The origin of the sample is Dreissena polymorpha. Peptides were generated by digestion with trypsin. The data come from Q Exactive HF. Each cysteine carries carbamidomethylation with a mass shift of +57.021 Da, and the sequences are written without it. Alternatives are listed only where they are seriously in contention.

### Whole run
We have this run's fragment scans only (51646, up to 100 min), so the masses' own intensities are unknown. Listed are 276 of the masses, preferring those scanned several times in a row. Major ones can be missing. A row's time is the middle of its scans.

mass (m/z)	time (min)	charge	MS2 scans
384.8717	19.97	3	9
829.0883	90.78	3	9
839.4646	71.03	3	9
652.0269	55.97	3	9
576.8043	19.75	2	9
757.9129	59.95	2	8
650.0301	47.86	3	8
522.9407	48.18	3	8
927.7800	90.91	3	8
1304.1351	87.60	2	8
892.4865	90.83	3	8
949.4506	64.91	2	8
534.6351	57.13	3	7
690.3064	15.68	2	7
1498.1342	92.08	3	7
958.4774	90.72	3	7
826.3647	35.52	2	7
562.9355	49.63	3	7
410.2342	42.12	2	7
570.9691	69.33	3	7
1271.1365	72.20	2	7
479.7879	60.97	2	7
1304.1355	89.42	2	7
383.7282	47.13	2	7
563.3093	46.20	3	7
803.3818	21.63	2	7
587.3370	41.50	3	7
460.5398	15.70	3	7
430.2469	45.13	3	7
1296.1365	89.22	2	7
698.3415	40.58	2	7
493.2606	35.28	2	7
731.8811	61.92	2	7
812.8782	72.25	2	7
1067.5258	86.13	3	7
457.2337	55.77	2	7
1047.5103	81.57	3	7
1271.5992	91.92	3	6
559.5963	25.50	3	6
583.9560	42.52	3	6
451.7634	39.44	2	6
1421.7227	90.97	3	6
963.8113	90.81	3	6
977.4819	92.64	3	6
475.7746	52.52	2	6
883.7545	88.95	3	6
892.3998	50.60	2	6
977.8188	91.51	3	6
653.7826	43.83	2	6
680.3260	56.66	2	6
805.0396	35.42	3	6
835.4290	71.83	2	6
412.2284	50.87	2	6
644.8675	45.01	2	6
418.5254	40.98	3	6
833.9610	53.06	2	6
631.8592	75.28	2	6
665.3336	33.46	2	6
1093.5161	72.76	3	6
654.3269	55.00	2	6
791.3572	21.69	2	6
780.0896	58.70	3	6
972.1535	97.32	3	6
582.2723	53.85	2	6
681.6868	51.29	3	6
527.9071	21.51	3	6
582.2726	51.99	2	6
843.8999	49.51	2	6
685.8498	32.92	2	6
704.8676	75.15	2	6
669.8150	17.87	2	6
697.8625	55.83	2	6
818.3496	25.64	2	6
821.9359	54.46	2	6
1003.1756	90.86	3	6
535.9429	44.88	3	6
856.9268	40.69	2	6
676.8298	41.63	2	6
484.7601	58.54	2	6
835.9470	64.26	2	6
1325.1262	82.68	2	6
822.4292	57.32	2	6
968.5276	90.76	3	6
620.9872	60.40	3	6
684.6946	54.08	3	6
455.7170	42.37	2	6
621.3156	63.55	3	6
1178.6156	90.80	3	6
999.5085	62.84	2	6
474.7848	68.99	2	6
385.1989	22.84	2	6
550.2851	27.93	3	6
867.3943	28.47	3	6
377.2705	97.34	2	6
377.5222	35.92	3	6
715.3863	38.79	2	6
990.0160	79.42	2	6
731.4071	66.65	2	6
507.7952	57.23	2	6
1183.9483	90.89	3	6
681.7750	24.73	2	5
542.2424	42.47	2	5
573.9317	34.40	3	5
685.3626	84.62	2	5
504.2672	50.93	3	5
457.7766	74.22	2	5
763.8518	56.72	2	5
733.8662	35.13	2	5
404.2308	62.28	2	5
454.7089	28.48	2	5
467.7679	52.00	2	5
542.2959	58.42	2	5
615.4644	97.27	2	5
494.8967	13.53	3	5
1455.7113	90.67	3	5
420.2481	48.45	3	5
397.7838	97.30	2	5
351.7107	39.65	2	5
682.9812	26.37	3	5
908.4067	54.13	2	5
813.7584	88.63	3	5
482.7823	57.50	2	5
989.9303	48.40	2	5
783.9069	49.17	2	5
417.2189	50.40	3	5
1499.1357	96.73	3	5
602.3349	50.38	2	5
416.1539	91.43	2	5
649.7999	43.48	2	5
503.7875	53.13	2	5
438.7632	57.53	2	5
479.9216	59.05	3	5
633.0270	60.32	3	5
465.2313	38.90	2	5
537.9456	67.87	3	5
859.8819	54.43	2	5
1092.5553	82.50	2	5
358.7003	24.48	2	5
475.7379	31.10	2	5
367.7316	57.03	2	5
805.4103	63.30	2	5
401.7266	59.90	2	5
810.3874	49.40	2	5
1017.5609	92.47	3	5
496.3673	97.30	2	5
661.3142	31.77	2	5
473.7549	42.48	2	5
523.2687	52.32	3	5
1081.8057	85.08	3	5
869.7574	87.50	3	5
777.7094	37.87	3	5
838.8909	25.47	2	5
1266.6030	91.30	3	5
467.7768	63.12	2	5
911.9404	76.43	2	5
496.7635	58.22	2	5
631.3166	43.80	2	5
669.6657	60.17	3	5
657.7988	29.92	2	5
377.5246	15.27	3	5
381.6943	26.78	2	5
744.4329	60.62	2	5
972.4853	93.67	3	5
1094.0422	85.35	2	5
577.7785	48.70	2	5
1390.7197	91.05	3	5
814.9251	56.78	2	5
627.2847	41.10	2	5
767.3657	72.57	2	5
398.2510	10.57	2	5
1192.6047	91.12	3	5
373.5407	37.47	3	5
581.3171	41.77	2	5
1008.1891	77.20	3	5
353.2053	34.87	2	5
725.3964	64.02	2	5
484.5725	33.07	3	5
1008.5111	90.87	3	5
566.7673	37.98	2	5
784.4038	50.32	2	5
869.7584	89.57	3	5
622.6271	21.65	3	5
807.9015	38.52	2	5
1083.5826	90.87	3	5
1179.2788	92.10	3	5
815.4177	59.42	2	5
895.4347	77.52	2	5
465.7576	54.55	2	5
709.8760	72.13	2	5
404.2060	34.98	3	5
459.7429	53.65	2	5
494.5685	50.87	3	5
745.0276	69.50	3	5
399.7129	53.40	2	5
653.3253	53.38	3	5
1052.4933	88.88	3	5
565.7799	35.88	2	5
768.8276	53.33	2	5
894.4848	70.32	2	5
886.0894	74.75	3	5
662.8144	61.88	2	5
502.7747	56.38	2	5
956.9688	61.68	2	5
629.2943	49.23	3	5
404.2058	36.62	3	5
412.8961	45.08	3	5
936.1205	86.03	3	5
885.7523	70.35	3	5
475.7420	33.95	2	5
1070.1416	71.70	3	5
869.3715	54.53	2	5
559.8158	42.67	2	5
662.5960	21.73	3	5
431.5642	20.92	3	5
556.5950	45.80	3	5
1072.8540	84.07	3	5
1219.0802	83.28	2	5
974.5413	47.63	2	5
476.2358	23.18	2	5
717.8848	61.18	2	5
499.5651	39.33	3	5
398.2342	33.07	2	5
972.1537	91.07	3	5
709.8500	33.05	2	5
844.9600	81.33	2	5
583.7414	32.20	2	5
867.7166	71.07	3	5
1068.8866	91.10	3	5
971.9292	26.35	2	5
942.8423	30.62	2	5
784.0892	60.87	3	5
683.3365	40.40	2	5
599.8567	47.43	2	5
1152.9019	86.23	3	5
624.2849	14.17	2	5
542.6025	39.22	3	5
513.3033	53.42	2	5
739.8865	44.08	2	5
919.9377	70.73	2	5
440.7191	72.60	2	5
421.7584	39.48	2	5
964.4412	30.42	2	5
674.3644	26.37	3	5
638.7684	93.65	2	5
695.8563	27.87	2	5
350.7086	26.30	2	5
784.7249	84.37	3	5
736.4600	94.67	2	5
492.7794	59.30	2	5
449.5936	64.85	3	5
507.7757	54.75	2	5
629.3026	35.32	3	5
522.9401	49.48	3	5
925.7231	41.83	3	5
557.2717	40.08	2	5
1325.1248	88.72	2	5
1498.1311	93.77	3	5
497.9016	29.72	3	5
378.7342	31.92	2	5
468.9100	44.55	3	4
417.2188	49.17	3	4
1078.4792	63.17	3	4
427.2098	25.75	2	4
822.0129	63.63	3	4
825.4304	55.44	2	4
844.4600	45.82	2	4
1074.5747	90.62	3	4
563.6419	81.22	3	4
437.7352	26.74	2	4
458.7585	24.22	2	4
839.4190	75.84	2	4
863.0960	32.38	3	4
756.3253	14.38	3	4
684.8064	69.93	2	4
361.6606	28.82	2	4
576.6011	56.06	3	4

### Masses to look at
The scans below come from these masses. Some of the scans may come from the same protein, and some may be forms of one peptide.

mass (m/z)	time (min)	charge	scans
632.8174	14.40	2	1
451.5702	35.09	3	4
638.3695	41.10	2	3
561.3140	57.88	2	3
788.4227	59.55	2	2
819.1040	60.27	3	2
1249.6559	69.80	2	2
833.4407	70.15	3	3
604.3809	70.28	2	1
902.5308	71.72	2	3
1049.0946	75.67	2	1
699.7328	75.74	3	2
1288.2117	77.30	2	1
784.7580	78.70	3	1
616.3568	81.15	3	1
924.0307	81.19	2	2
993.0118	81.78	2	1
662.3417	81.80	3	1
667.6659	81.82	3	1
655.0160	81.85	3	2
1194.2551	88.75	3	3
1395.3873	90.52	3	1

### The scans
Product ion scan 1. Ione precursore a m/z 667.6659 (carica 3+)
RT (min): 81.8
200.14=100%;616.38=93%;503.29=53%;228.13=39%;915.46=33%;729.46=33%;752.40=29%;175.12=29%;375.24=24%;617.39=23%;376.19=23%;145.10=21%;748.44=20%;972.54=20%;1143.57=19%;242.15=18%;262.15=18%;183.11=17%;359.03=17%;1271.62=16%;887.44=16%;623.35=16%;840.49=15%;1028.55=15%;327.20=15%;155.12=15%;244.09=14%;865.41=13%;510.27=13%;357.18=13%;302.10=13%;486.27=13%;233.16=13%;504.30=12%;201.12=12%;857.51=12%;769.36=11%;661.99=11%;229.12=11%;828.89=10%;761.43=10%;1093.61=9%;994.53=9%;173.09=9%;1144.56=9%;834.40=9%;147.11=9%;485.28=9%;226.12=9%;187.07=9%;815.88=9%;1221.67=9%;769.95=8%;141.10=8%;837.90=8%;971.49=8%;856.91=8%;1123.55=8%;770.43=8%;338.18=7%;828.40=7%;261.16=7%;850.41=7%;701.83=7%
Match: NIVLDLTAPSGITWGSYR + a potassium ion in place of a proton (+37.956 Da) (site open) [40%]
Peak annotations: y1 (175.12), y2 (338.18), y6 (769.36), y10 (1123.55), y15^2 (837.90), y16^2 (887.44), b2 (228.13), b3 (327.20), y7-NH3 (865.41), y15-H2O^2 (828.89), a2 (200.14), precursor-NH3^3 (661.99), int(TAPS) (357.18)

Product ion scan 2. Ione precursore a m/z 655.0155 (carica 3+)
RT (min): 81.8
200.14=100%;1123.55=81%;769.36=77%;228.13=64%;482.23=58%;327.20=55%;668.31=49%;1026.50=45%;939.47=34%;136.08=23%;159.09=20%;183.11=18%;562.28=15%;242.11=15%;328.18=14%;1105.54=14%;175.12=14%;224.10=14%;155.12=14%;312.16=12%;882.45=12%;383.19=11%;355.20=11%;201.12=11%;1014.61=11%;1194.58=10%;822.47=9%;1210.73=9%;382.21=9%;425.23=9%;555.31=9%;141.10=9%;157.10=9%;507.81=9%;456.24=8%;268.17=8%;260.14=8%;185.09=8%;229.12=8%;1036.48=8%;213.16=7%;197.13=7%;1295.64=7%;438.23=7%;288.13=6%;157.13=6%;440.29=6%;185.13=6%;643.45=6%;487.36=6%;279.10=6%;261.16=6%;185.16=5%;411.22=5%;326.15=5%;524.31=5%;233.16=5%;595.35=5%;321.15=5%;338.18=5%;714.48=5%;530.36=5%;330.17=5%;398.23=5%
Match: NIVLDLTAPSGITWGSYR [99%]
Peak annotations: y1 (175.12), y2 (338.18), y4 (482.23), y5 (668.31), y6 (769.36), y7 (882.45), y8 (939.47), y9 (1026.50), y10 (1123.55), y10^2 (562.28), y11 (1194.58), y12 (1295.64), b2 (228.13), b3 (327.20), b4 (440.29), b5 (555.31), y2-NH3 (321.15), y5-NH3^2 (326.15), y10-H2O (1105.54), b8-H2O (822.47), a2 (200.14), int(PS-CO) (157.10), int(PS) (185.09), int(IV-CO) (185.16), int(LD-CO) (201.12), int(IV) (213.16), int(PSG-H2O) (224.10), int(LD) (229.12), int(PSG) (242.11), int(TW-CO) (260.14), int(TW) (288.13), int(DLT-H2O) (312.16), int(DLT) (330.17), int(PSGI) (355.20), int(PSGIT) (456.24), imm Y (136.08), imm W (159.09)

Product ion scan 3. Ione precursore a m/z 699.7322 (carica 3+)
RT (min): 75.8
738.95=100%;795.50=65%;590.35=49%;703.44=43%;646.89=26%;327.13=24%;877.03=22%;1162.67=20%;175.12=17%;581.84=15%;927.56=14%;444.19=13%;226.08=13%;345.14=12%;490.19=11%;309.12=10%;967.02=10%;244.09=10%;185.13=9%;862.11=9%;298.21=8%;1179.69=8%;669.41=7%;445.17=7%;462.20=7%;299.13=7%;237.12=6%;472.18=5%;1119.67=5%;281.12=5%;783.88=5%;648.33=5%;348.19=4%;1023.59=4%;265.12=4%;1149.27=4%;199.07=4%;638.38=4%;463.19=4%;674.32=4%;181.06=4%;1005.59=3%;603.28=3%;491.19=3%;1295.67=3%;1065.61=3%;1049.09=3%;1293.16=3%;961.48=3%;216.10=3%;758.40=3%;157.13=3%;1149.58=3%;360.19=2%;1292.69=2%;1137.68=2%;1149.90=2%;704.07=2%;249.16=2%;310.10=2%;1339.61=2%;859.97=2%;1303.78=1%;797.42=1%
Match: ENTYLALIPGTVRPGNILR [99%]
Peak annotations: y1 (175.12), y6 (669.41), y11 (1179.69), y11^2 (590.35), y12^2 (646.89), y13^2 (703.44), y14^2 (738.95), y15^2 (795.50), y16^2 (877.03), y17^2 (927.56), b2 (244.09), b3 (345.14), y10-NH3 (1065.61), y11-NH3 (1162.67), y11-NH3^2 (581.84), y12-NH3^2 (638.38), b2-H2O (226.08), b3-H2O (327.13), b4-H2O (490.19), b5-H2O (603.28), b6-H2O (674.32), a2 (216.10), precursor^2 (1049.09), int(LA-CO) (157.13), int(LA) (185.13), int(TY-CO) (237.12), int(TY) (265.12), int(LAL) (298.21), int(YLA) (348.19)

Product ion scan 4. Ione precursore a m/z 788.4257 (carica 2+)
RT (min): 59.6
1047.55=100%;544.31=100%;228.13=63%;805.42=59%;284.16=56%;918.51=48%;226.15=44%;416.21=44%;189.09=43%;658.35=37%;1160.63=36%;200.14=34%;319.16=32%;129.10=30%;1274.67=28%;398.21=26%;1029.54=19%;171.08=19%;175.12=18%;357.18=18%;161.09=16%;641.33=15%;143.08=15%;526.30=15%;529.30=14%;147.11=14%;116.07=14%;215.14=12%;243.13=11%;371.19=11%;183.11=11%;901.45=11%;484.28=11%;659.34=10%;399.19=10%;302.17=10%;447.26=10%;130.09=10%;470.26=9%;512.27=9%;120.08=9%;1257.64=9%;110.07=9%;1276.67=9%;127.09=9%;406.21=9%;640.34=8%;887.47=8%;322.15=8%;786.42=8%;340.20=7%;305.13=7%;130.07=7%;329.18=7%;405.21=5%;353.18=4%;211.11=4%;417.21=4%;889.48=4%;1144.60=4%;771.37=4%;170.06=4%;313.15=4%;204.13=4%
Match: STLNIEIFNPKGDK [99%]
Peak annotations: y1 (147.11), y3 (319.16), y4 (447.26), y5 (544.31), y7 (805.42), y9 (1047.55), y10 (1160.63), y11 (1274.67), b2 (189.09), b3 (302.17), b4 (416.21), b5 (529.30), y1-H2O (129.10), y1-NH3 (130.09), y5-H2O (526.30), y9-H2O (1029.54), y11-NH3 (1257.64), b2-H2O (171.08), b3-H2O (284.16), b4-H2O (398.21), b4-NH3 (399.19), b5-NH3 (512.27), b6-H2O (640.34), a2 (161.09), int(LN-CO) (200.14), int(TL) (215.14), int(PK) (226.15), int(LN) (228.13), int(IE) (243.13), int(TLN) (329.18), int(NPK) (340.20), int(NIE) (357.18), int(LNIE) (470.26), imm F (120.08)

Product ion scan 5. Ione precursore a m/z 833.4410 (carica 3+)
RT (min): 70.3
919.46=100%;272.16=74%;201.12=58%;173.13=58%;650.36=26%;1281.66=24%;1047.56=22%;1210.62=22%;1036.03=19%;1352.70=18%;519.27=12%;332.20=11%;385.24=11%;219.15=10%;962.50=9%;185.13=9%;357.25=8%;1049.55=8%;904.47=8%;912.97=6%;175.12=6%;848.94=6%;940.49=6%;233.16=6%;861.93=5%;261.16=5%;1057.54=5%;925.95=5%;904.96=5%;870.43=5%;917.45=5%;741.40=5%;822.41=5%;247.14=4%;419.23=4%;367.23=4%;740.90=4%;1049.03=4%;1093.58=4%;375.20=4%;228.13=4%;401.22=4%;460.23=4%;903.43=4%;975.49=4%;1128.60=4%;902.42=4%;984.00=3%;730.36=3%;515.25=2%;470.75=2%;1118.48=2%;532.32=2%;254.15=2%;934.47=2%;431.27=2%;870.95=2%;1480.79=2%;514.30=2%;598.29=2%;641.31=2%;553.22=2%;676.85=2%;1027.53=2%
Match: unidentified

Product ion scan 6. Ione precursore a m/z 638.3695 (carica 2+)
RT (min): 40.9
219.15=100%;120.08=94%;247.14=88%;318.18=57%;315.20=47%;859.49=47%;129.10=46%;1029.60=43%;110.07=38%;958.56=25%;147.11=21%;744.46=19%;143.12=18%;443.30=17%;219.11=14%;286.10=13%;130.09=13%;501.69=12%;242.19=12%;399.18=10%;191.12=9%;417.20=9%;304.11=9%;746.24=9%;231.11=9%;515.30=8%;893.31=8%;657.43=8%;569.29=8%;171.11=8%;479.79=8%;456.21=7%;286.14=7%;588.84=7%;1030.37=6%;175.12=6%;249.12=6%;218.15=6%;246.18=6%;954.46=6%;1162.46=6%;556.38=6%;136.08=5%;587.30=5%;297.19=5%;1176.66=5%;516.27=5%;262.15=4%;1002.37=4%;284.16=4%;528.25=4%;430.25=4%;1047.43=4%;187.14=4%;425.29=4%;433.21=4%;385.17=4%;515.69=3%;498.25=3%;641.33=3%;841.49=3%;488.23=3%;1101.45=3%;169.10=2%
Match: VFAVDSTLKPAK [99%]
Peak annotations: y1 (147.11), y2 (218.15), y3 (315.20), y4 (443.30), y5 (556.38), y6 (657.43), y7 (744.46), y8 (859.49), y8^2 (430.25), y9 (958.56), y9^2 (479.79), y10 (1029.60), y10^2 (515.30), y11 (1176.66), y11^2 (588.84), b2 (247.14), b3 (318.18), y1-H2O (129.10), y1-NH3 (130.09), y3-H2O (297.19), y4-H2O (425.29), y8-H2O (841.49), a2 (219.15), int(AV-CO) (143.12), int(PA) (169.10), int(AV) (171.11), int(FA-CO) (191.12), int(FA) (219.11), int(LK) (242.19), int(DST-H2O) (286.10), int(AVD) (286.14), int(DST) (304.11), int(DSTL) (417.20), int(FAVD) (433.21), imm F (120.08)

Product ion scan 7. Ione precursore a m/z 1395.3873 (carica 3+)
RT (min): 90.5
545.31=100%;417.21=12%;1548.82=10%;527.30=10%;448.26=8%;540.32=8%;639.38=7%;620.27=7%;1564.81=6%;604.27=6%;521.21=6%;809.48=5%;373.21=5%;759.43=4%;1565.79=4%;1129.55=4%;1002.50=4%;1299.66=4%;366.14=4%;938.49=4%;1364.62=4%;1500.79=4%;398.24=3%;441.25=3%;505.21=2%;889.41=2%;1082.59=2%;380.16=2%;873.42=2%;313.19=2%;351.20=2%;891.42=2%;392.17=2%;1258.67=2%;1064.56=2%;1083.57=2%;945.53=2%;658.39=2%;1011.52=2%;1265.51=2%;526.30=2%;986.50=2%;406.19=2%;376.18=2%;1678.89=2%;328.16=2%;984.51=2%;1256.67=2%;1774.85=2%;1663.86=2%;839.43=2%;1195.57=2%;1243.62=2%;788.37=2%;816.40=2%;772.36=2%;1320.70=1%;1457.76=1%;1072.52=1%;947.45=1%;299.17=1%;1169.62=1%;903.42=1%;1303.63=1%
Match: IQAQVVGLDSASESQNFEVLEYVLPM[Oxidation]FEVSVTIPPFGK [90%]
Peak annotations: y3 (351.20), y4 (448.26), y5 (545.31), y6 (658.39), y7 (759.43), y9 (945.53), y12 (1320.70), y14 (1564.81), b3 (313.19), b4 (441.25), b5 (540.32), b6 (639.38), b8 (809.48), b11 (1082.59), b12 (1169.62), b17 (1774.85), b11-H2O (1064.56), int(AQV) (299.17), int(QAQ) (328.16), int(PM[Oxidation]F) (392.17), int(AQVV) (398.24), int(LEY) (406.19), int(PM[Oxidation]FE) (521.21), int(PM[Oxidation]FEV) (620.27)

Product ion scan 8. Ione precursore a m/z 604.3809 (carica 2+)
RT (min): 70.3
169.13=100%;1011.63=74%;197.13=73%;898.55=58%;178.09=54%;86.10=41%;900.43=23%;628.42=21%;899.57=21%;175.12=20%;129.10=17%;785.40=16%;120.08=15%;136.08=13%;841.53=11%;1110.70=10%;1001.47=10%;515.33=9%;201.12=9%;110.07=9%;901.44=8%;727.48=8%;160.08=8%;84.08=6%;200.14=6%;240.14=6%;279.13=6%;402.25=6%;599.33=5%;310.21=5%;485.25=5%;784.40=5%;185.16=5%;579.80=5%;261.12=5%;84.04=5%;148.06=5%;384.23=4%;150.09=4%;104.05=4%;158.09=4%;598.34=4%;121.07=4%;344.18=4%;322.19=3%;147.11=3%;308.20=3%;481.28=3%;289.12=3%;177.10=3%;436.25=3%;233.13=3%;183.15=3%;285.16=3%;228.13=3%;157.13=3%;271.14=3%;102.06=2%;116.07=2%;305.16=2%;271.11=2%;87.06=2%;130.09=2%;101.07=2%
Match: PVIGNVLLQVR [99%]
Peak annotations: y1 (175.12), y3 (402.25), y4 (515.33), y5 (628.42), y6 (727.48), y7 (841.53), y8 (898.55), y9 (1011.63), y10 (1110.70), b2 (197.13), b3 (310.21), b5 (481.28), y1-NH3 (158.09), a2 (169.13), int(QV-CO) (200.14), int(QV) (228.13), int(GNV) (271.14), int(IGN) (285.16), int(VIGN) (384.23), imm Q-NH3 (84.04), imm L/I (86.10), imm N (87.06), imm Q (101.07)

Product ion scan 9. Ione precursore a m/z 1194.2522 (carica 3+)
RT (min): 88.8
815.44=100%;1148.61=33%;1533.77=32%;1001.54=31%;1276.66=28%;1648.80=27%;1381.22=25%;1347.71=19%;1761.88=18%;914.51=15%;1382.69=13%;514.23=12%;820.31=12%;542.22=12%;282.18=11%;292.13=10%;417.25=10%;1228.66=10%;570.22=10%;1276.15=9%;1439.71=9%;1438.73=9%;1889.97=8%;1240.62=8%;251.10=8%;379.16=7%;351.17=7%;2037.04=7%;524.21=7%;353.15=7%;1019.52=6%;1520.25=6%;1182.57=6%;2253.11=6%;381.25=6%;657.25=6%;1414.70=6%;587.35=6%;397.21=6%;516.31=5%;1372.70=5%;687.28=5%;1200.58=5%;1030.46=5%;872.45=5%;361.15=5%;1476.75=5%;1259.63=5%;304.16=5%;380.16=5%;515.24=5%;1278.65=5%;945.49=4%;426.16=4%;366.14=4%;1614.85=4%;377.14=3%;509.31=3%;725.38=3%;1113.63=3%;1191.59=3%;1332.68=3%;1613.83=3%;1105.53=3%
Match: YSSGFYDPIAVQSEFKIDGEAQFSVPMAVIER [99%]
Peak annotations: y2 (304.16), y3 (417.25), y4 (516.31), y5 (587.35), y7 (815.44), y8 (914.51), y9 (1001.54), y10 (1148.61), y11 (1276.66), y12 (1347.71), y13 (1476.75), y14 (1533.77), y15 (1648.80), y16 (1761.88), y17 (1889.97), y17^2 (945.49), y18 (2037.04), y20 (2253.11), y22^2 (1240.62), y23^2 (1276.15), y24^2 (1332.68), y25^2 (1381.22), y26^2 (1438.73), y27^2 (1520.25), b2 (251.10), b5 (542.22), b7 (820.31), b9 (1030.46), y11-NH3 (1259.63), y16-H2O^2 (872.45), y21-NH3^2 (1182.57), y25-NH3^2 (1372.70), b4-H2O (377.14), b5-H2O (524.21), b6-H2O (687.28), a5 (514.23), int(PIA) (282.18), int(SGF) (292.13), int(SSGF) (379.16), int(PIAV) (381.25), int(DPIA) (397.21), int(PIAVQ) (509.31)

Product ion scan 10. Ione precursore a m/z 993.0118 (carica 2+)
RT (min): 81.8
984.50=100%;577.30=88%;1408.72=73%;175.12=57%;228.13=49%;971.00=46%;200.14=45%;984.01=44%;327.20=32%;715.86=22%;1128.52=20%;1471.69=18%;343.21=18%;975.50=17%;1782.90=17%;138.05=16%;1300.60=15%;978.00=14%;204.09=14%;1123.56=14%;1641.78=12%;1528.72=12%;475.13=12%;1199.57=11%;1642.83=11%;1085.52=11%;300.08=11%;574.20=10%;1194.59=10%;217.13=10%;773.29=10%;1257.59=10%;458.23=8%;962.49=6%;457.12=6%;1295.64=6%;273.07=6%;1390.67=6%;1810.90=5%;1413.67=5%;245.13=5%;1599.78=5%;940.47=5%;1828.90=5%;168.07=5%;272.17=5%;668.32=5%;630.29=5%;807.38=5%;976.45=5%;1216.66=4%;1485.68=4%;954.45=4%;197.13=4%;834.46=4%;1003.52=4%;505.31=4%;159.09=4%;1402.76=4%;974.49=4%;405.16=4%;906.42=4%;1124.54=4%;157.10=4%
Compared with scan 2, this peptide measures about 21.98 Da heavier. Recurring here: scan 2's b2, b3, y1, y5, y10, y11 and y12. Shifted by that mass: scan 2's b5 to 577.30.
Match: NIVLDLTAPSGITWGSYR and a sodium ion in place of a proton (+21.982 Da), position not fixed by the fragments [90%]
Peak annotations: y1 (175.12), y5 (668.32), y10 (1123.56), y11 (1194.59), y12 (1295.64), y13 (1408.72), b2 (228.13), b3 (327.20), b5 (577.30), b12 (1216.66), b17 (1810.90), y15-NH3 (1641.78), a2 (200.14), a17 (1782.90), precursor-H2O^2 (984.01), precursor-NH3^2 (984.50), imm W (159.09)

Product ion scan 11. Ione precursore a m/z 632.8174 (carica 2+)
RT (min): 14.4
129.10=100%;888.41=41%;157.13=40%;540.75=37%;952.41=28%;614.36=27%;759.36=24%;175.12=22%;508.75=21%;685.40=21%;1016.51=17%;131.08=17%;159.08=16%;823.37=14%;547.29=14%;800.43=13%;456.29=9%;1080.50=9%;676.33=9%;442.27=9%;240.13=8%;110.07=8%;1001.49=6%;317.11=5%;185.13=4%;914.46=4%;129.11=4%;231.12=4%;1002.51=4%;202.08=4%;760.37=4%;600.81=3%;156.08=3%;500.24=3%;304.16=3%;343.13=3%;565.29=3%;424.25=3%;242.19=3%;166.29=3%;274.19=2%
Match: no reliable match

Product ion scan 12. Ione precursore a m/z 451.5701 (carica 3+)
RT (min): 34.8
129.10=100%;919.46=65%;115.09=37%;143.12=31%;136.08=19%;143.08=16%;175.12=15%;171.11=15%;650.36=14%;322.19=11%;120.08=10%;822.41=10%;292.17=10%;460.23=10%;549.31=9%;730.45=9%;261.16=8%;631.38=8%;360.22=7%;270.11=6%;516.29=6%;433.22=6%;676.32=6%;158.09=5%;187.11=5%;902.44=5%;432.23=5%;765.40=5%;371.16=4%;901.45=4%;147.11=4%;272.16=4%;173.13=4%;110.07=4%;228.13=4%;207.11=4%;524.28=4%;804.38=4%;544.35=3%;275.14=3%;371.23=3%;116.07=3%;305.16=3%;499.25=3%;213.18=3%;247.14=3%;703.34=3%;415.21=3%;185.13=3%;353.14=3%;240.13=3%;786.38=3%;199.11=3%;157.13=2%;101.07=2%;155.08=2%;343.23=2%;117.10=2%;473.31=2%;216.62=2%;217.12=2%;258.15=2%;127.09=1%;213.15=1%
Match: AAYKPGDTVQFR [99%]
Peak annotations: y1 (175.12), y2 (322.19), y4 (549.31), y5 (650.36), y7 (822.41), y8 (919.46), y8^2 (460.23), y9^2 (524.28), b2 (143.08), b7 (703.34), b8 (804.38), y1-NH3 (158.09), y2-NH3 (305.16), y3-H2O (432.23), y3-NH3 (433.22), y3-NH3^2 (217.12), y8-H2O (901.45), y8-NH3 (902.44), b8-H2O (786.38), a2 (115.09), int(PG-CO) (127.09), int(PG) (155.08), int(VQ) (228.13), int(PGD) (270.11), int(YK) (292.17), int(PGDT) (371.16), imm Q (101.07), imm F (120.08), imm Y (136.08)

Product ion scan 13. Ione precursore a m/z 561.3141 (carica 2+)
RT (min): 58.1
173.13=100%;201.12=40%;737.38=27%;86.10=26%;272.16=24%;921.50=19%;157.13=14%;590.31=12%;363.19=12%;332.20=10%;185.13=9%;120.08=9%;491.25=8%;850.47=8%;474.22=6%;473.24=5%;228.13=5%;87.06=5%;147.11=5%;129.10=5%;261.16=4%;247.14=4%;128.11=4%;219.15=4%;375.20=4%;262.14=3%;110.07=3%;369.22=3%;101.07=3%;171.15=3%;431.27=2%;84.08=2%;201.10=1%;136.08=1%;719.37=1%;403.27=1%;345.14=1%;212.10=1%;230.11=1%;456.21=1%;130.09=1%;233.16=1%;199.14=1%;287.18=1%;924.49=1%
Match: SIAIFVQTDK [85%] or SLAIFVQTDK [15%]
The sequence fits with Ile and with Leu.
Peak annotations under the best match: y1 (147.11), y2 (262.14), y3 (363.19), y4 (491.25), y5 (590.31), y6 (737.38), y7 (850.47), y8 (921.50), b2 (201.12), b3 (272.16), y1-H2O (129.10), y1-NH3 (130.09), y4-H2O (473.24), y4-NH3 (474.22), y6-H2O (719.37), a2 (173.13), int(IA-CO) (157.13), int(IA) (185.13), int(QT-H2O) (212.10), int(FV-CO) (219.15), int(VQ) (228.13), int(QT) (230.11), int(IF-CO) (233.16), int(FV) (247.14), int(IF) (261.16), int(AIF) (332.20), int(QTD) (345.14), int(FVQ) (375.20), imm K-NH3 (84.08), imm L/I (86.10), imm Q (101.07), imm F (120.08)

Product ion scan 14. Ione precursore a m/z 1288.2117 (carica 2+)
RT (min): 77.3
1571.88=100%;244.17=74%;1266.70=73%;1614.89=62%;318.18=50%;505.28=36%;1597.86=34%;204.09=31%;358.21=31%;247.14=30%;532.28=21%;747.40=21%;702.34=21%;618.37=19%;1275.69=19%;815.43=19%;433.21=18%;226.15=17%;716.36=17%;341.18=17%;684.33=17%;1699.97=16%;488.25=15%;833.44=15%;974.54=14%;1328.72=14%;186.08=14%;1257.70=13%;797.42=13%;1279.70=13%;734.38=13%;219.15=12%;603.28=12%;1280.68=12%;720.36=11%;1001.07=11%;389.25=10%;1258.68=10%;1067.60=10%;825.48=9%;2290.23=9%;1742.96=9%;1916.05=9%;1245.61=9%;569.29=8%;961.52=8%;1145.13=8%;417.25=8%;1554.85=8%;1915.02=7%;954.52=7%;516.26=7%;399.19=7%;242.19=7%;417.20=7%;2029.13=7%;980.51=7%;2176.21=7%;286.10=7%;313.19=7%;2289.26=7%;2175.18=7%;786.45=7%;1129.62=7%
Match: VFAVDSTLK[Carbamyl]PAKSTLNIEIFNPK [45%] or VFAVDSTLKPAK[Carbamyl]STLNIEIFNPK [45%]
The peaks do not settle the modification site.
Peak annotations under the best match: y2 (244.17), y3 (358.21), y4 (505.28), y5 (618.37), y6 (747.40), y8 (974.54), y11 (1275.69), y14 (1571.88), y14^2 (786.45), y20^2 (1129.62), b2 (247.14), b3 (318.18), b4 (417.25), b5 (532.28), b7 (720.36), b8 (833.44), y2-H2O (226.15), y3-NH3 (341.18), y4-NH3 (488.25), y14-NH3 (1554.85), b7-H2O (702.34), b8-H2O (815.43), a2 (219.15), a4 (389.25), precursor-NH3^2 (1279.70), int(DSTL) (417.20), int(FAVD) (433.21)

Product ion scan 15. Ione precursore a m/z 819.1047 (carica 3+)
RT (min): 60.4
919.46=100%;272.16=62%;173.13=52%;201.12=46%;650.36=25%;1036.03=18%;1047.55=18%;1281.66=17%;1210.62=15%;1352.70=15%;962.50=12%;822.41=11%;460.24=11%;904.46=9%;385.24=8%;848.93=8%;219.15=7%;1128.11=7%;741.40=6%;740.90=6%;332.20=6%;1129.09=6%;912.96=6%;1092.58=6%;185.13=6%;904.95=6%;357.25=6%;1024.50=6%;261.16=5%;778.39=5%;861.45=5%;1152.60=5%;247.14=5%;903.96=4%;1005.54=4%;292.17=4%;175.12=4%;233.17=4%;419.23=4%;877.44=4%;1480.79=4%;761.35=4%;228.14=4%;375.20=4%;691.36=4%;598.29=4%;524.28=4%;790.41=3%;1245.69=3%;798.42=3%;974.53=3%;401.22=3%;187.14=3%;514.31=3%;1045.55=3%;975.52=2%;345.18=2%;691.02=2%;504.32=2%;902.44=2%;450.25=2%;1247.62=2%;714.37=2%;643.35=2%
Compared with scan 12, the neutral mass is about 1102.60 Da heavier. Recurring here: scan 12's y1, y5, y7, y8, y8^2 and y9^2. Moved by the same mass: scan 12's b2 to 1245.69 (b12 here).
Match: SIAIFVQTDKAAYKPGDTVQFR [99%]
Peak annotations: y1 (175.12), y3 (450.25), y5 (650.36), y7 (822.41), y8 (919.46), y8^2 (460.24), y9 (1047.55), y9^2 (524.28), y10 (1210.62), y11 (1281.66), y12 (1352.70), y13 (1480.79), y13^2 (740.90), y14^2 (798.42), y15^2 (848.93), y16^2 (912.96), y17^2 (962.50), y18^2 (1036.03), y19^2 (1092.58), y20^2 (1128.11), b2 (201.12), b3 (272.16), b4 (385.24), b9 (975.52), b12 (1245.69), y8-NH3 (902.44), y16-H2O^2 (903.96), y16-NH3^2 (904.46), b5-H2O (514.31), a2 (173.13), a4 (357.25), int(IA) (185.13), int(FV-CO) (219.15), int(VQ) (228.14), int(IF-CO) (233.17), int(FV) (247.14), int(IF) (261.16), int(YK) (292.17), int(AIF) (332.20), int(TDK) (345.18), int(FVQ) (375.20), int(PGDTVQ) (598.29), y13^2 M+1 (741.40)

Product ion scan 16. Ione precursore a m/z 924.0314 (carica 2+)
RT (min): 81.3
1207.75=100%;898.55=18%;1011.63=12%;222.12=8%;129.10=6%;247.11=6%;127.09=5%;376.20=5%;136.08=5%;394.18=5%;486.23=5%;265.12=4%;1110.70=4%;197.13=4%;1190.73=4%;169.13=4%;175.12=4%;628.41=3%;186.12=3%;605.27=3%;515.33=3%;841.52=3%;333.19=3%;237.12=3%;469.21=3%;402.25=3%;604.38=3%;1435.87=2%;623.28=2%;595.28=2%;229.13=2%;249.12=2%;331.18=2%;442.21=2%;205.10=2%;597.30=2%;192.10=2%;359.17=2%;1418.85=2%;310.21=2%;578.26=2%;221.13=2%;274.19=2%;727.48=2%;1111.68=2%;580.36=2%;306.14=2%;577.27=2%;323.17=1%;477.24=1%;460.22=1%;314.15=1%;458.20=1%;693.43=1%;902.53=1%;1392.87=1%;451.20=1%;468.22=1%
Compared with scan 8, the neutral mass is about 639.30 Da heavier. Shared peaks include scan 8's y3, y4, y5, y6, y7, y8, y9 and y10.
Match: YTFGK[Carbamyl]PVIGNVLLQVR [90%]
Peak annotations: y1 (175.12), y2 (274.19), y3 (402.25), y4 (515.33), y5 (628.41), y6 (727.48), y7 (841.52), y8 (898.55), y9 (1011.63), y10 (1110.70), y11 (1207.75), y11^2 (604.38), y13 (1435.87), b2 (265.12), b4 (469.21), y11-NH3 (1190.73), y13-NH3 (1418.85), b2-H2O (247.11), b3-H2O (394.18), b4-H2O (451.20), b5-NH3 (623.28), a2 (237.12), int(PV-CO) (169.13), int(PV) (197.13), int(FG) (205.10), int(TF-CO) (221.13), int(GK[Carbamyl]) (229.13), int(TF) (249.12), int(TFG) (306.14), int(PVI) (310.21), int(FGK[Carbamyl]) (376.20), imm Y (136.08)

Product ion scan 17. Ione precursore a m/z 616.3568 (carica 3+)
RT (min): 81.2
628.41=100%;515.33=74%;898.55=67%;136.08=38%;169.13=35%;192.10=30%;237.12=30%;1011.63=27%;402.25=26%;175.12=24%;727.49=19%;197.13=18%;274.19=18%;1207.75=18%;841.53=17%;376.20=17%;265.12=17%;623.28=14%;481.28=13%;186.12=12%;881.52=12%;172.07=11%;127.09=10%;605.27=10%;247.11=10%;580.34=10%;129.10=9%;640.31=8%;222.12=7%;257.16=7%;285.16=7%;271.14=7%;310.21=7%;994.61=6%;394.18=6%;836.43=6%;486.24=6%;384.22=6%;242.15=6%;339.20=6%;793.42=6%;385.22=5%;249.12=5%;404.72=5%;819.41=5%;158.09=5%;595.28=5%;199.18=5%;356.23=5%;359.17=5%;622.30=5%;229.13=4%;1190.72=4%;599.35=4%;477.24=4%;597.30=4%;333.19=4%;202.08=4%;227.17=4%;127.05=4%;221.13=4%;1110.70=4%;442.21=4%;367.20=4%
The same neutral mass as scan 16, in a different charge state and at about the same time. Recurring here: that scan's y4, y5, y6, y7, y8, y9, y10 and y11.
Match: YTFGK[Carbamyl]PVIGNVLLQVR [90%]
Peak annotations: y1 (175.12), y2 (274.19), y3 (402.25), y4 (515.33), y5 (628.41), y6 (727.49), y7 (841.53), y8 (898.55), y9 (1011.63), y10 (1110.70), y11 (1207.75), b2 (265.12), b5 (640.31), b7 (836.43), y1-NH3 (158.09), y2-NH3 (257.16), y3-NH3 (385.22), y8-NH3 (881.52), y9-NH3 (994.61), y11-NH3 (1190.72), b2-H2O (247.11), b3-H2O (394.18), b5-H2O (622.30), b5-NH3 (623.28), b7-NH3 (819.41), a2 (237.12), int(PV-CO) (169.13), int(GN) (172.07), int(PV) (197.13), int(LL-CO) (199.18), int(TF-CO) (221.13), int(LL) (227.17), int(GK[Carbamyl]) (229.13), int(LQ) (242.15), int(TF) (249.12), int(GNV) (271.14), int(IGN) (285.16), int(PVI) (310.21), int(FGK[Carbamyl]) (376.20), int(VIGN) (384.22), int(TFGK[Carbamyl]) (477.24), int(PVIGN) (481.28), int(PVIGNV) (580.34), imm Y (136.08)

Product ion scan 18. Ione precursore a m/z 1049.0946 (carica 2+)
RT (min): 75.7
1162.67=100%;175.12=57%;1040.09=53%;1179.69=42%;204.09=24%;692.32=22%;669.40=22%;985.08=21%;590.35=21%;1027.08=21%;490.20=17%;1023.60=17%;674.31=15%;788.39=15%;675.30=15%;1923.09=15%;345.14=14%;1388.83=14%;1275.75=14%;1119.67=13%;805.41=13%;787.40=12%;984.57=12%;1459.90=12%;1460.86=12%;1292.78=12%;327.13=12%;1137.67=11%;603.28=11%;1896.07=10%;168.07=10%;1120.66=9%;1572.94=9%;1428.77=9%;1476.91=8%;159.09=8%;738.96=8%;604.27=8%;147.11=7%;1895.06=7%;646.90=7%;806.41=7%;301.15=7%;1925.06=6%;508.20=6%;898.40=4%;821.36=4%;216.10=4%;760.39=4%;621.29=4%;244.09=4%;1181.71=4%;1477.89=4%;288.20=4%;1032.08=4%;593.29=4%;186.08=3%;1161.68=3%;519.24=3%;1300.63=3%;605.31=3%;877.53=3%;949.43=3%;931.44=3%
Same neutral mass as scan 3, at another charge and at about the same time. Shared peaks include scan 3's b2, b3, y1, y6, y11, y11^2, y12^2 and y14^2.
Match: ENTYLALIPGTVRPGNILR [99%]
Peak annotations: y1 (175.12), y2 (288.20), y6 (669.40), y11 (1179.69), y11^2 (590.35), y12 (1292.78), y12^2 (646.90), y14 (1476.91), y14^2 (738.96), y18^2 (984.57), b2 (244.09), b3 (345.14), b4 (508.20), b5 (621.29), b6 (692.32), b7 (805.41), b13 (1428.77), b18 (1923.09), y11-H2O (1161.68), y11-NH3 (1162.67), y12-NH3 (1275.75), y13-NH3 (1388.83), y15-NH3 (1572.94), b3-H2O (327.13), b4-H2O (490.20), b5-H2O (603.28), b5-NH3 (604.27), b6-H2O (674.31), b6-NH3 (675.30), b7-H2O (787.40), b7-NH3 (788.39), a2 (216.10), a5 (593.29), a18 (1895.06), precursor-H2O^2 (1040.09), y18^2 M+1 (985.08), a18 M+1 (1896.07)

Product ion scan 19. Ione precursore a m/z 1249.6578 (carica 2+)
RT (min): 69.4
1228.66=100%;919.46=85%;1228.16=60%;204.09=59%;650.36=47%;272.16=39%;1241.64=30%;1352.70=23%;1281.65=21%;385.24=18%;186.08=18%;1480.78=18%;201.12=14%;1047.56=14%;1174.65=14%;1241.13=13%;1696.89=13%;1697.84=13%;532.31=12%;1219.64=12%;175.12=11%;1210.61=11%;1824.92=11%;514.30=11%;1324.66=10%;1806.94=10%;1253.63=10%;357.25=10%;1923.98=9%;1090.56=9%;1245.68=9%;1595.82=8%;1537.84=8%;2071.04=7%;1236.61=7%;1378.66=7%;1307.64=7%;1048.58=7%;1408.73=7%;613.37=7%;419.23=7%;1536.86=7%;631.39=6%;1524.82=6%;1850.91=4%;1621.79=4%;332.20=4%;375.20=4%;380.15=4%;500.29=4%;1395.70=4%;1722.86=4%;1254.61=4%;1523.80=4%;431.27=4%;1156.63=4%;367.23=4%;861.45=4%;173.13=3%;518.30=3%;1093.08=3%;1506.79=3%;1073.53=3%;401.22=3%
Compared with scan 15, the neutral mass is about 43.01 Da heavier. Shared peaks include that scan's b2, b3, b4, b12, y1, y5 and y8. Moved by the same mass: scan 15's y9 to 1090.56, y10 to 1253.63, y11 to 1324.66, y12 to 1395.70, y13 to 1523.80.
Match: SIAIFVQTDKAAYK[Carbamyl]PGDTVQFR [85%]
Peak annotations: y1 (175.12), y5 (650.36), y8 (919.46), y9 (1090.56), y10 (1253.63), y11 (1324.66), y12 (1395.70), y13 (1523.80), b2 (201.12), b3 (272.16), b4 (385.24), b5 (532.31), b11 (1174.65), b12 (1245.68), y9-NH3 (1073.53), y10-NH3 (1236.61), y11-NH3 (1307.64), y12-NH3 (1378.66), y14-NH3 (1621.79), y15-NH3 (1722.86), y16-NH3 (1850.91), b4-H2O (367.23), b5-H2O (514.30), b6-H2O (613.37), b11-H2O (1156.63), b12-NH3 (1228.66), a2 (173.13), a4 (357.25), precursor-NH3^2 (1241.13), int(AIF) (332.20), int(FVQ) (375.20), int(AIFV) (431.27), precursor-NH3^2 M+1 (1241.64)

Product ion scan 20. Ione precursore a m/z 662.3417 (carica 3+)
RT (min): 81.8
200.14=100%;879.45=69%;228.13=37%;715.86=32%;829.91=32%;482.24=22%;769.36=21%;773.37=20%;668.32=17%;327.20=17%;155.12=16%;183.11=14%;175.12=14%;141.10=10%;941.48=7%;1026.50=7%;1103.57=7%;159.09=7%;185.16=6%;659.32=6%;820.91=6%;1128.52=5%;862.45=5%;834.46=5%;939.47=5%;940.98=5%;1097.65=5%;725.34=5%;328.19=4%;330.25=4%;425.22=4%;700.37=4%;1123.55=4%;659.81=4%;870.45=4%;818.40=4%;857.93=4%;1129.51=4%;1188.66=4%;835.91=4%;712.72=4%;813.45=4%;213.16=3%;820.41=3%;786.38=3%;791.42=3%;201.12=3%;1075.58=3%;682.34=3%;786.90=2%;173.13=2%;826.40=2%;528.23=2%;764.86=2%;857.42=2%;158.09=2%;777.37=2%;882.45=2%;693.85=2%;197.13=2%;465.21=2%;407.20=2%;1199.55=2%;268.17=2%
The same neutral mass and time as scan 10, whose b2, b3, y5 and y10 recur. So it is probably the same peptide, although on its own this scan gives no match.
Match: unidentified

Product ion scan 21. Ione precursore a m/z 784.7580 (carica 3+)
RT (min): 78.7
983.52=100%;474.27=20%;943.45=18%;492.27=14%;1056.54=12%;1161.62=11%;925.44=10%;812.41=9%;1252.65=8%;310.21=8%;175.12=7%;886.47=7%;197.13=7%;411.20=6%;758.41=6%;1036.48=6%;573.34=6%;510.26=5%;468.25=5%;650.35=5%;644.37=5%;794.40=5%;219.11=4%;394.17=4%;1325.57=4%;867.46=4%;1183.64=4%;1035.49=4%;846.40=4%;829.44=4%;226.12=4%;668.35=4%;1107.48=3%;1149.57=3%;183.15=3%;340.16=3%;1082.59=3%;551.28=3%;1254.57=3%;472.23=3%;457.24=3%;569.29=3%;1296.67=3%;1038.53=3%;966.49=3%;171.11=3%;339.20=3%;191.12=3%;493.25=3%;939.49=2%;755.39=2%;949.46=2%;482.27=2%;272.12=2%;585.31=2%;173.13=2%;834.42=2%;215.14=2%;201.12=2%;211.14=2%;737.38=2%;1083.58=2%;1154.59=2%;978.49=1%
Match: PLGAETVSGMILTVPGANAVPTTR [99%]
Peak annotations: y1 (175.12), y4 (474.27), y5 (573.34), y6 (644.37), y7 (758.41), y9 (886.47), y10 (983.52), y10^2 (492.27), y11 (1082.59), y12 (1183.64), b2 (211.14), b4 (339.20), b5 (468.25), b6 (569.29), b7 (668.35), b8 (755.39), b9 (812.41), b10 (943.45), b11 (1056.54), y4-NH3 (457.24), y10-NH3 (966.49), b6-H2O (551.28), b7-H2O (650.35), b8-H2O (737.38), b9-H2O (794.40), b10-H2O (925.44), b11-H2O (1038.53), b13-H2O (1252.65), a2 (183.15), int(LG) (171.11), int(TV-CO) (173.13), int(VP) (197.13), int(TV) (201.12), int(LT) (215.14), int(PGA) (226.12), int(PGAN) (340.16), int(PGANA) (411.20), int(PGANAV) (510.26)

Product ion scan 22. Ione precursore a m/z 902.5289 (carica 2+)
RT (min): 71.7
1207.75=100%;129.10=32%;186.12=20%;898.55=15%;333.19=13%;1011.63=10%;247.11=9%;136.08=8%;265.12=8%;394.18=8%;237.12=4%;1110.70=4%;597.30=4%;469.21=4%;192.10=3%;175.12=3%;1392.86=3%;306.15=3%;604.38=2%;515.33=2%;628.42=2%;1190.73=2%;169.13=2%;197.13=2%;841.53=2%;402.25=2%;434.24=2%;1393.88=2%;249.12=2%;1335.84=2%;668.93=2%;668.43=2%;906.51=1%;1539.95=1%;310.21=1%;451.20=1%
Compared with scan 16, the neutral mass is about 43.00 Da lighter. The peaks in common include that scan's y4, y5, y7, y8, y9, y10, y11 and y11^2. Shifted by that mass: scan 16's y13 to 1392.86.
Match: YTFGKPVIGNVLLQVR [99%]
Peak annotations: y1 (175.12), y3 (402.25), y4 (515.33), y5 (628.42), y7 (841.53), y8 (898.55), y9 (1011.63), y10 (1110.70), y11 (1207.75), y11^2 (604.38), y12 (1335.84), y12^2 (668.43), y13 (1392.86), y14 (1539.95), b2 (265.12), b4 (469.21), b5 (597.30), b8 (906.51), y11-NH3 (1190.73), b2-H2O (247.11), b3-H2O (394.18), b4-H2O (451.20), a2 (237.12), int(PV-CO) (169.13), int(GK) (186.12), int(PV) (197.13), int(TF) (249.12), int(TFG) (306.15), int(PVI) (310.21), int(FGK) (333.19), int(TFGK) (434.24), imm Y (136.08), y12^2 M+1 (668.93)

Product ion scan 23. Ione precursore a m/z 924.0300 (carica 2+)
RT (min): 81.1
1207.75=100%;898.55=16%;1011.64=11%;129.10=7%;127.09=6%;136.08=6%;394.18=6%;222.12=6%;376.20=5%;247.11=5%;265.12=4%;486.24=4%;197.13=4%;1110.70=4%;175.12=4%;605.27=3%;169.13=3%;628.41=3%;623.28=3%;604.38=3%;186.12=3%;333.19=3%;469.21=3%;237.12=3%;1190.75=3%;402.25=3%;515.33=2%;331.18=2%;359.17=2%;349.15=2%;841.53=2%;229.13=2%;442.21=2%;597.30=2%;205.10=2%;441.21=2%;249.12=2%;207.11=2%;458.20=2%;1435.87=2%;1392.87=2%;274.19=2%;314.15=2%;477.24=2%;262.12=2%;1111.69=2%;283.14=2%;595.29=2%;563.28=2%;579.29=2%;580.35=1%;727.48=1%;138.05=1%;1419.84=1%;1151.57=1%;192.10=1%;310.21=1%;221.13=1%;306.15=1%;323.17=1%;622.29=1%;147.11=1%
Same precursor as scan 16 and at about the same time. Recurring here: that scan's y6, y7, y8, y9, y10, y11, y11^2 and y13.
Match: YTFGK[Carbamyl]PVIGNVLLQVR [90%]
Peak annotations: y1 (175.12), y2 (274.19), y3 (402.25), y4 (515.33), y5 (628.41), y6 (727.48), y7 (841.53), y8 (898.55), y9 (1011.64), y10 (1110.70), y11 (1207.75), y11^2 (604.38), y13 (1435.87), b2 (265.12), b4 (469.21), b2-H2O (247.11), b3-H2O (394.18), b5-H2O (622.29), b5-NH3 (623.28), a2 (237.12), a4 (441.21), int(PV-CO) (169.13), int(PV) (197.13), int(FG) (205.10), int(TF-CO) (221.13), int(GK[Carbamyl]) (229.13), int(TF) (249.12), int(TFG) (306.15), int(PVI) (310.21), int(FGK[Carbamyl]) (376.20), int(TFGK[Carbamyl]) (477.24), int(PVIGNV) (580.35), imm Y (136.08)

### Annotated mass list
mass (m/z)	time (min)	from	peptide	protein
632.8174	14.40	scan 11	unassigned	-
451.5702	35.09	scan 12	AAYKPGDTVQFR	Uncharacterized protein (A0A9D4K9F4)
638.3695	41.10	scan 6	VFAVDSTLKPAK	Uncharacterized protein (A0A9D4K9F4)
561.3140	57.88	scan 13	SIAIFVQTDK	Uncharacterized protein (A0A9D4K9F4)
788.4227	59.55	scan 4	STLNIEIFNPKGDK	Uncharacterized protein (A0A9D4K9F4)
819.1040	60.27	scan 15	SIAIFVQTDKAAYKPGDTVQFR	Uncharacterized protein (A0A9D4K9F4)
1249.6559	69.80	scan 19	SIAIFVQTDKAAYK[Carbamyl]PGDTVQFR	Uncharacterized protein (A0A9D4K9F4)
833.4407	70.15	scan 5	unassigned	-
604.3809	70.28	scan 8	PVIGNVLLQVR	Uncharacterized protein (A0A9D4K9F4)
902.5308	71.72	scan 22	YTFGKPVIGNVLLQVR	Uncharacterized protein (A0A9D4K9F4)
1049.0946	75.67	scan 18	ENTYLALIPGTVRPGNILR	Uncharacterized protein (A0A9D4K9F4)
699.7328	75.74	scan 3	ENTYLALIPGTVRPGNILR	Uncharacterized protein (A0A9D4K9F4)
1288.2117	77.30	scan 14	VFAVDSTLK[Carbamyl]PAKSTLNIEIFNPK (site uncertain)	Uncharacterized protein (A0A9D4K9F4)
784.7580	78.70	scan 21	PLGAETVSGMILTVPGANAVPTTR	Uncharacterized protein (A0A9D4K9F4)
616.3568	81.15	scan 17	YTFGK[Carbamyl]PVIGNVLLQVR	Uncharacterized protein (A0A9D4K9F4)
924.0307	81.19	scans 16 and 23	YTFGK[Carbamyl]PVIGNVLLQVR	Uncharacterized protein (A0A9D4K9F4)
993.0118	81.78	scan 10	NIVLDLTAPSGITWGSYR and a sodium ion in place of a proton (+21.982 Da), position not fixed by the fragments	Uncharacterized protein (A0A9D4K9F4)
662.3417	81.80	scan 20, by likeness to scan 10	NIVLDLTAPSGITWGSYR + a sodium ion in place of a proton (+21.982 Da) (site open)	Uncharacterized protein (A0A9D4K9F4)
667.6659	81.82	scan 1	NIVLDLTAPSGITWGSYR plus a potassium ion in place of a proton (+37.956 Da), site not determined (only a guess)	Uncharacterized protein (A0A9D4K9F4), if the peptide is right
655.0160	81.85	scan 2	NIVLDLTAPSGITWGSYR	Uncharacterized protein (A0A9D4K9F4)
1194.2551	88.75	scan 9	YSSGFYDPIAVQSEFKIDGEAQFSVPMAVIER	Uncharacterized protein (A0A9D4K9F4)
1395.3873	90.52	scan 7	IQAQVVGLDSASESQNFEVLEYVLPM[Oxidation]FEVSVTIPPFGK	Uncharacterized protein (A0A9D4K9F4)

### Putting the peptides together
- Scans 2, 3, 4, 6, 7, 8, 9, 10, 12, 13, 14, 15, 16, 17, 18, 19, 21, 22 and 23: 13 peptides of Uncharacterized protein (DPMN_108715, A0A9D4K9F4). These scans cover residues 19-37, 84-107, 123-140, 163-210, 242-279, 293-308 and 311-342 of its 1146 residues. Scan 1 may belong here too.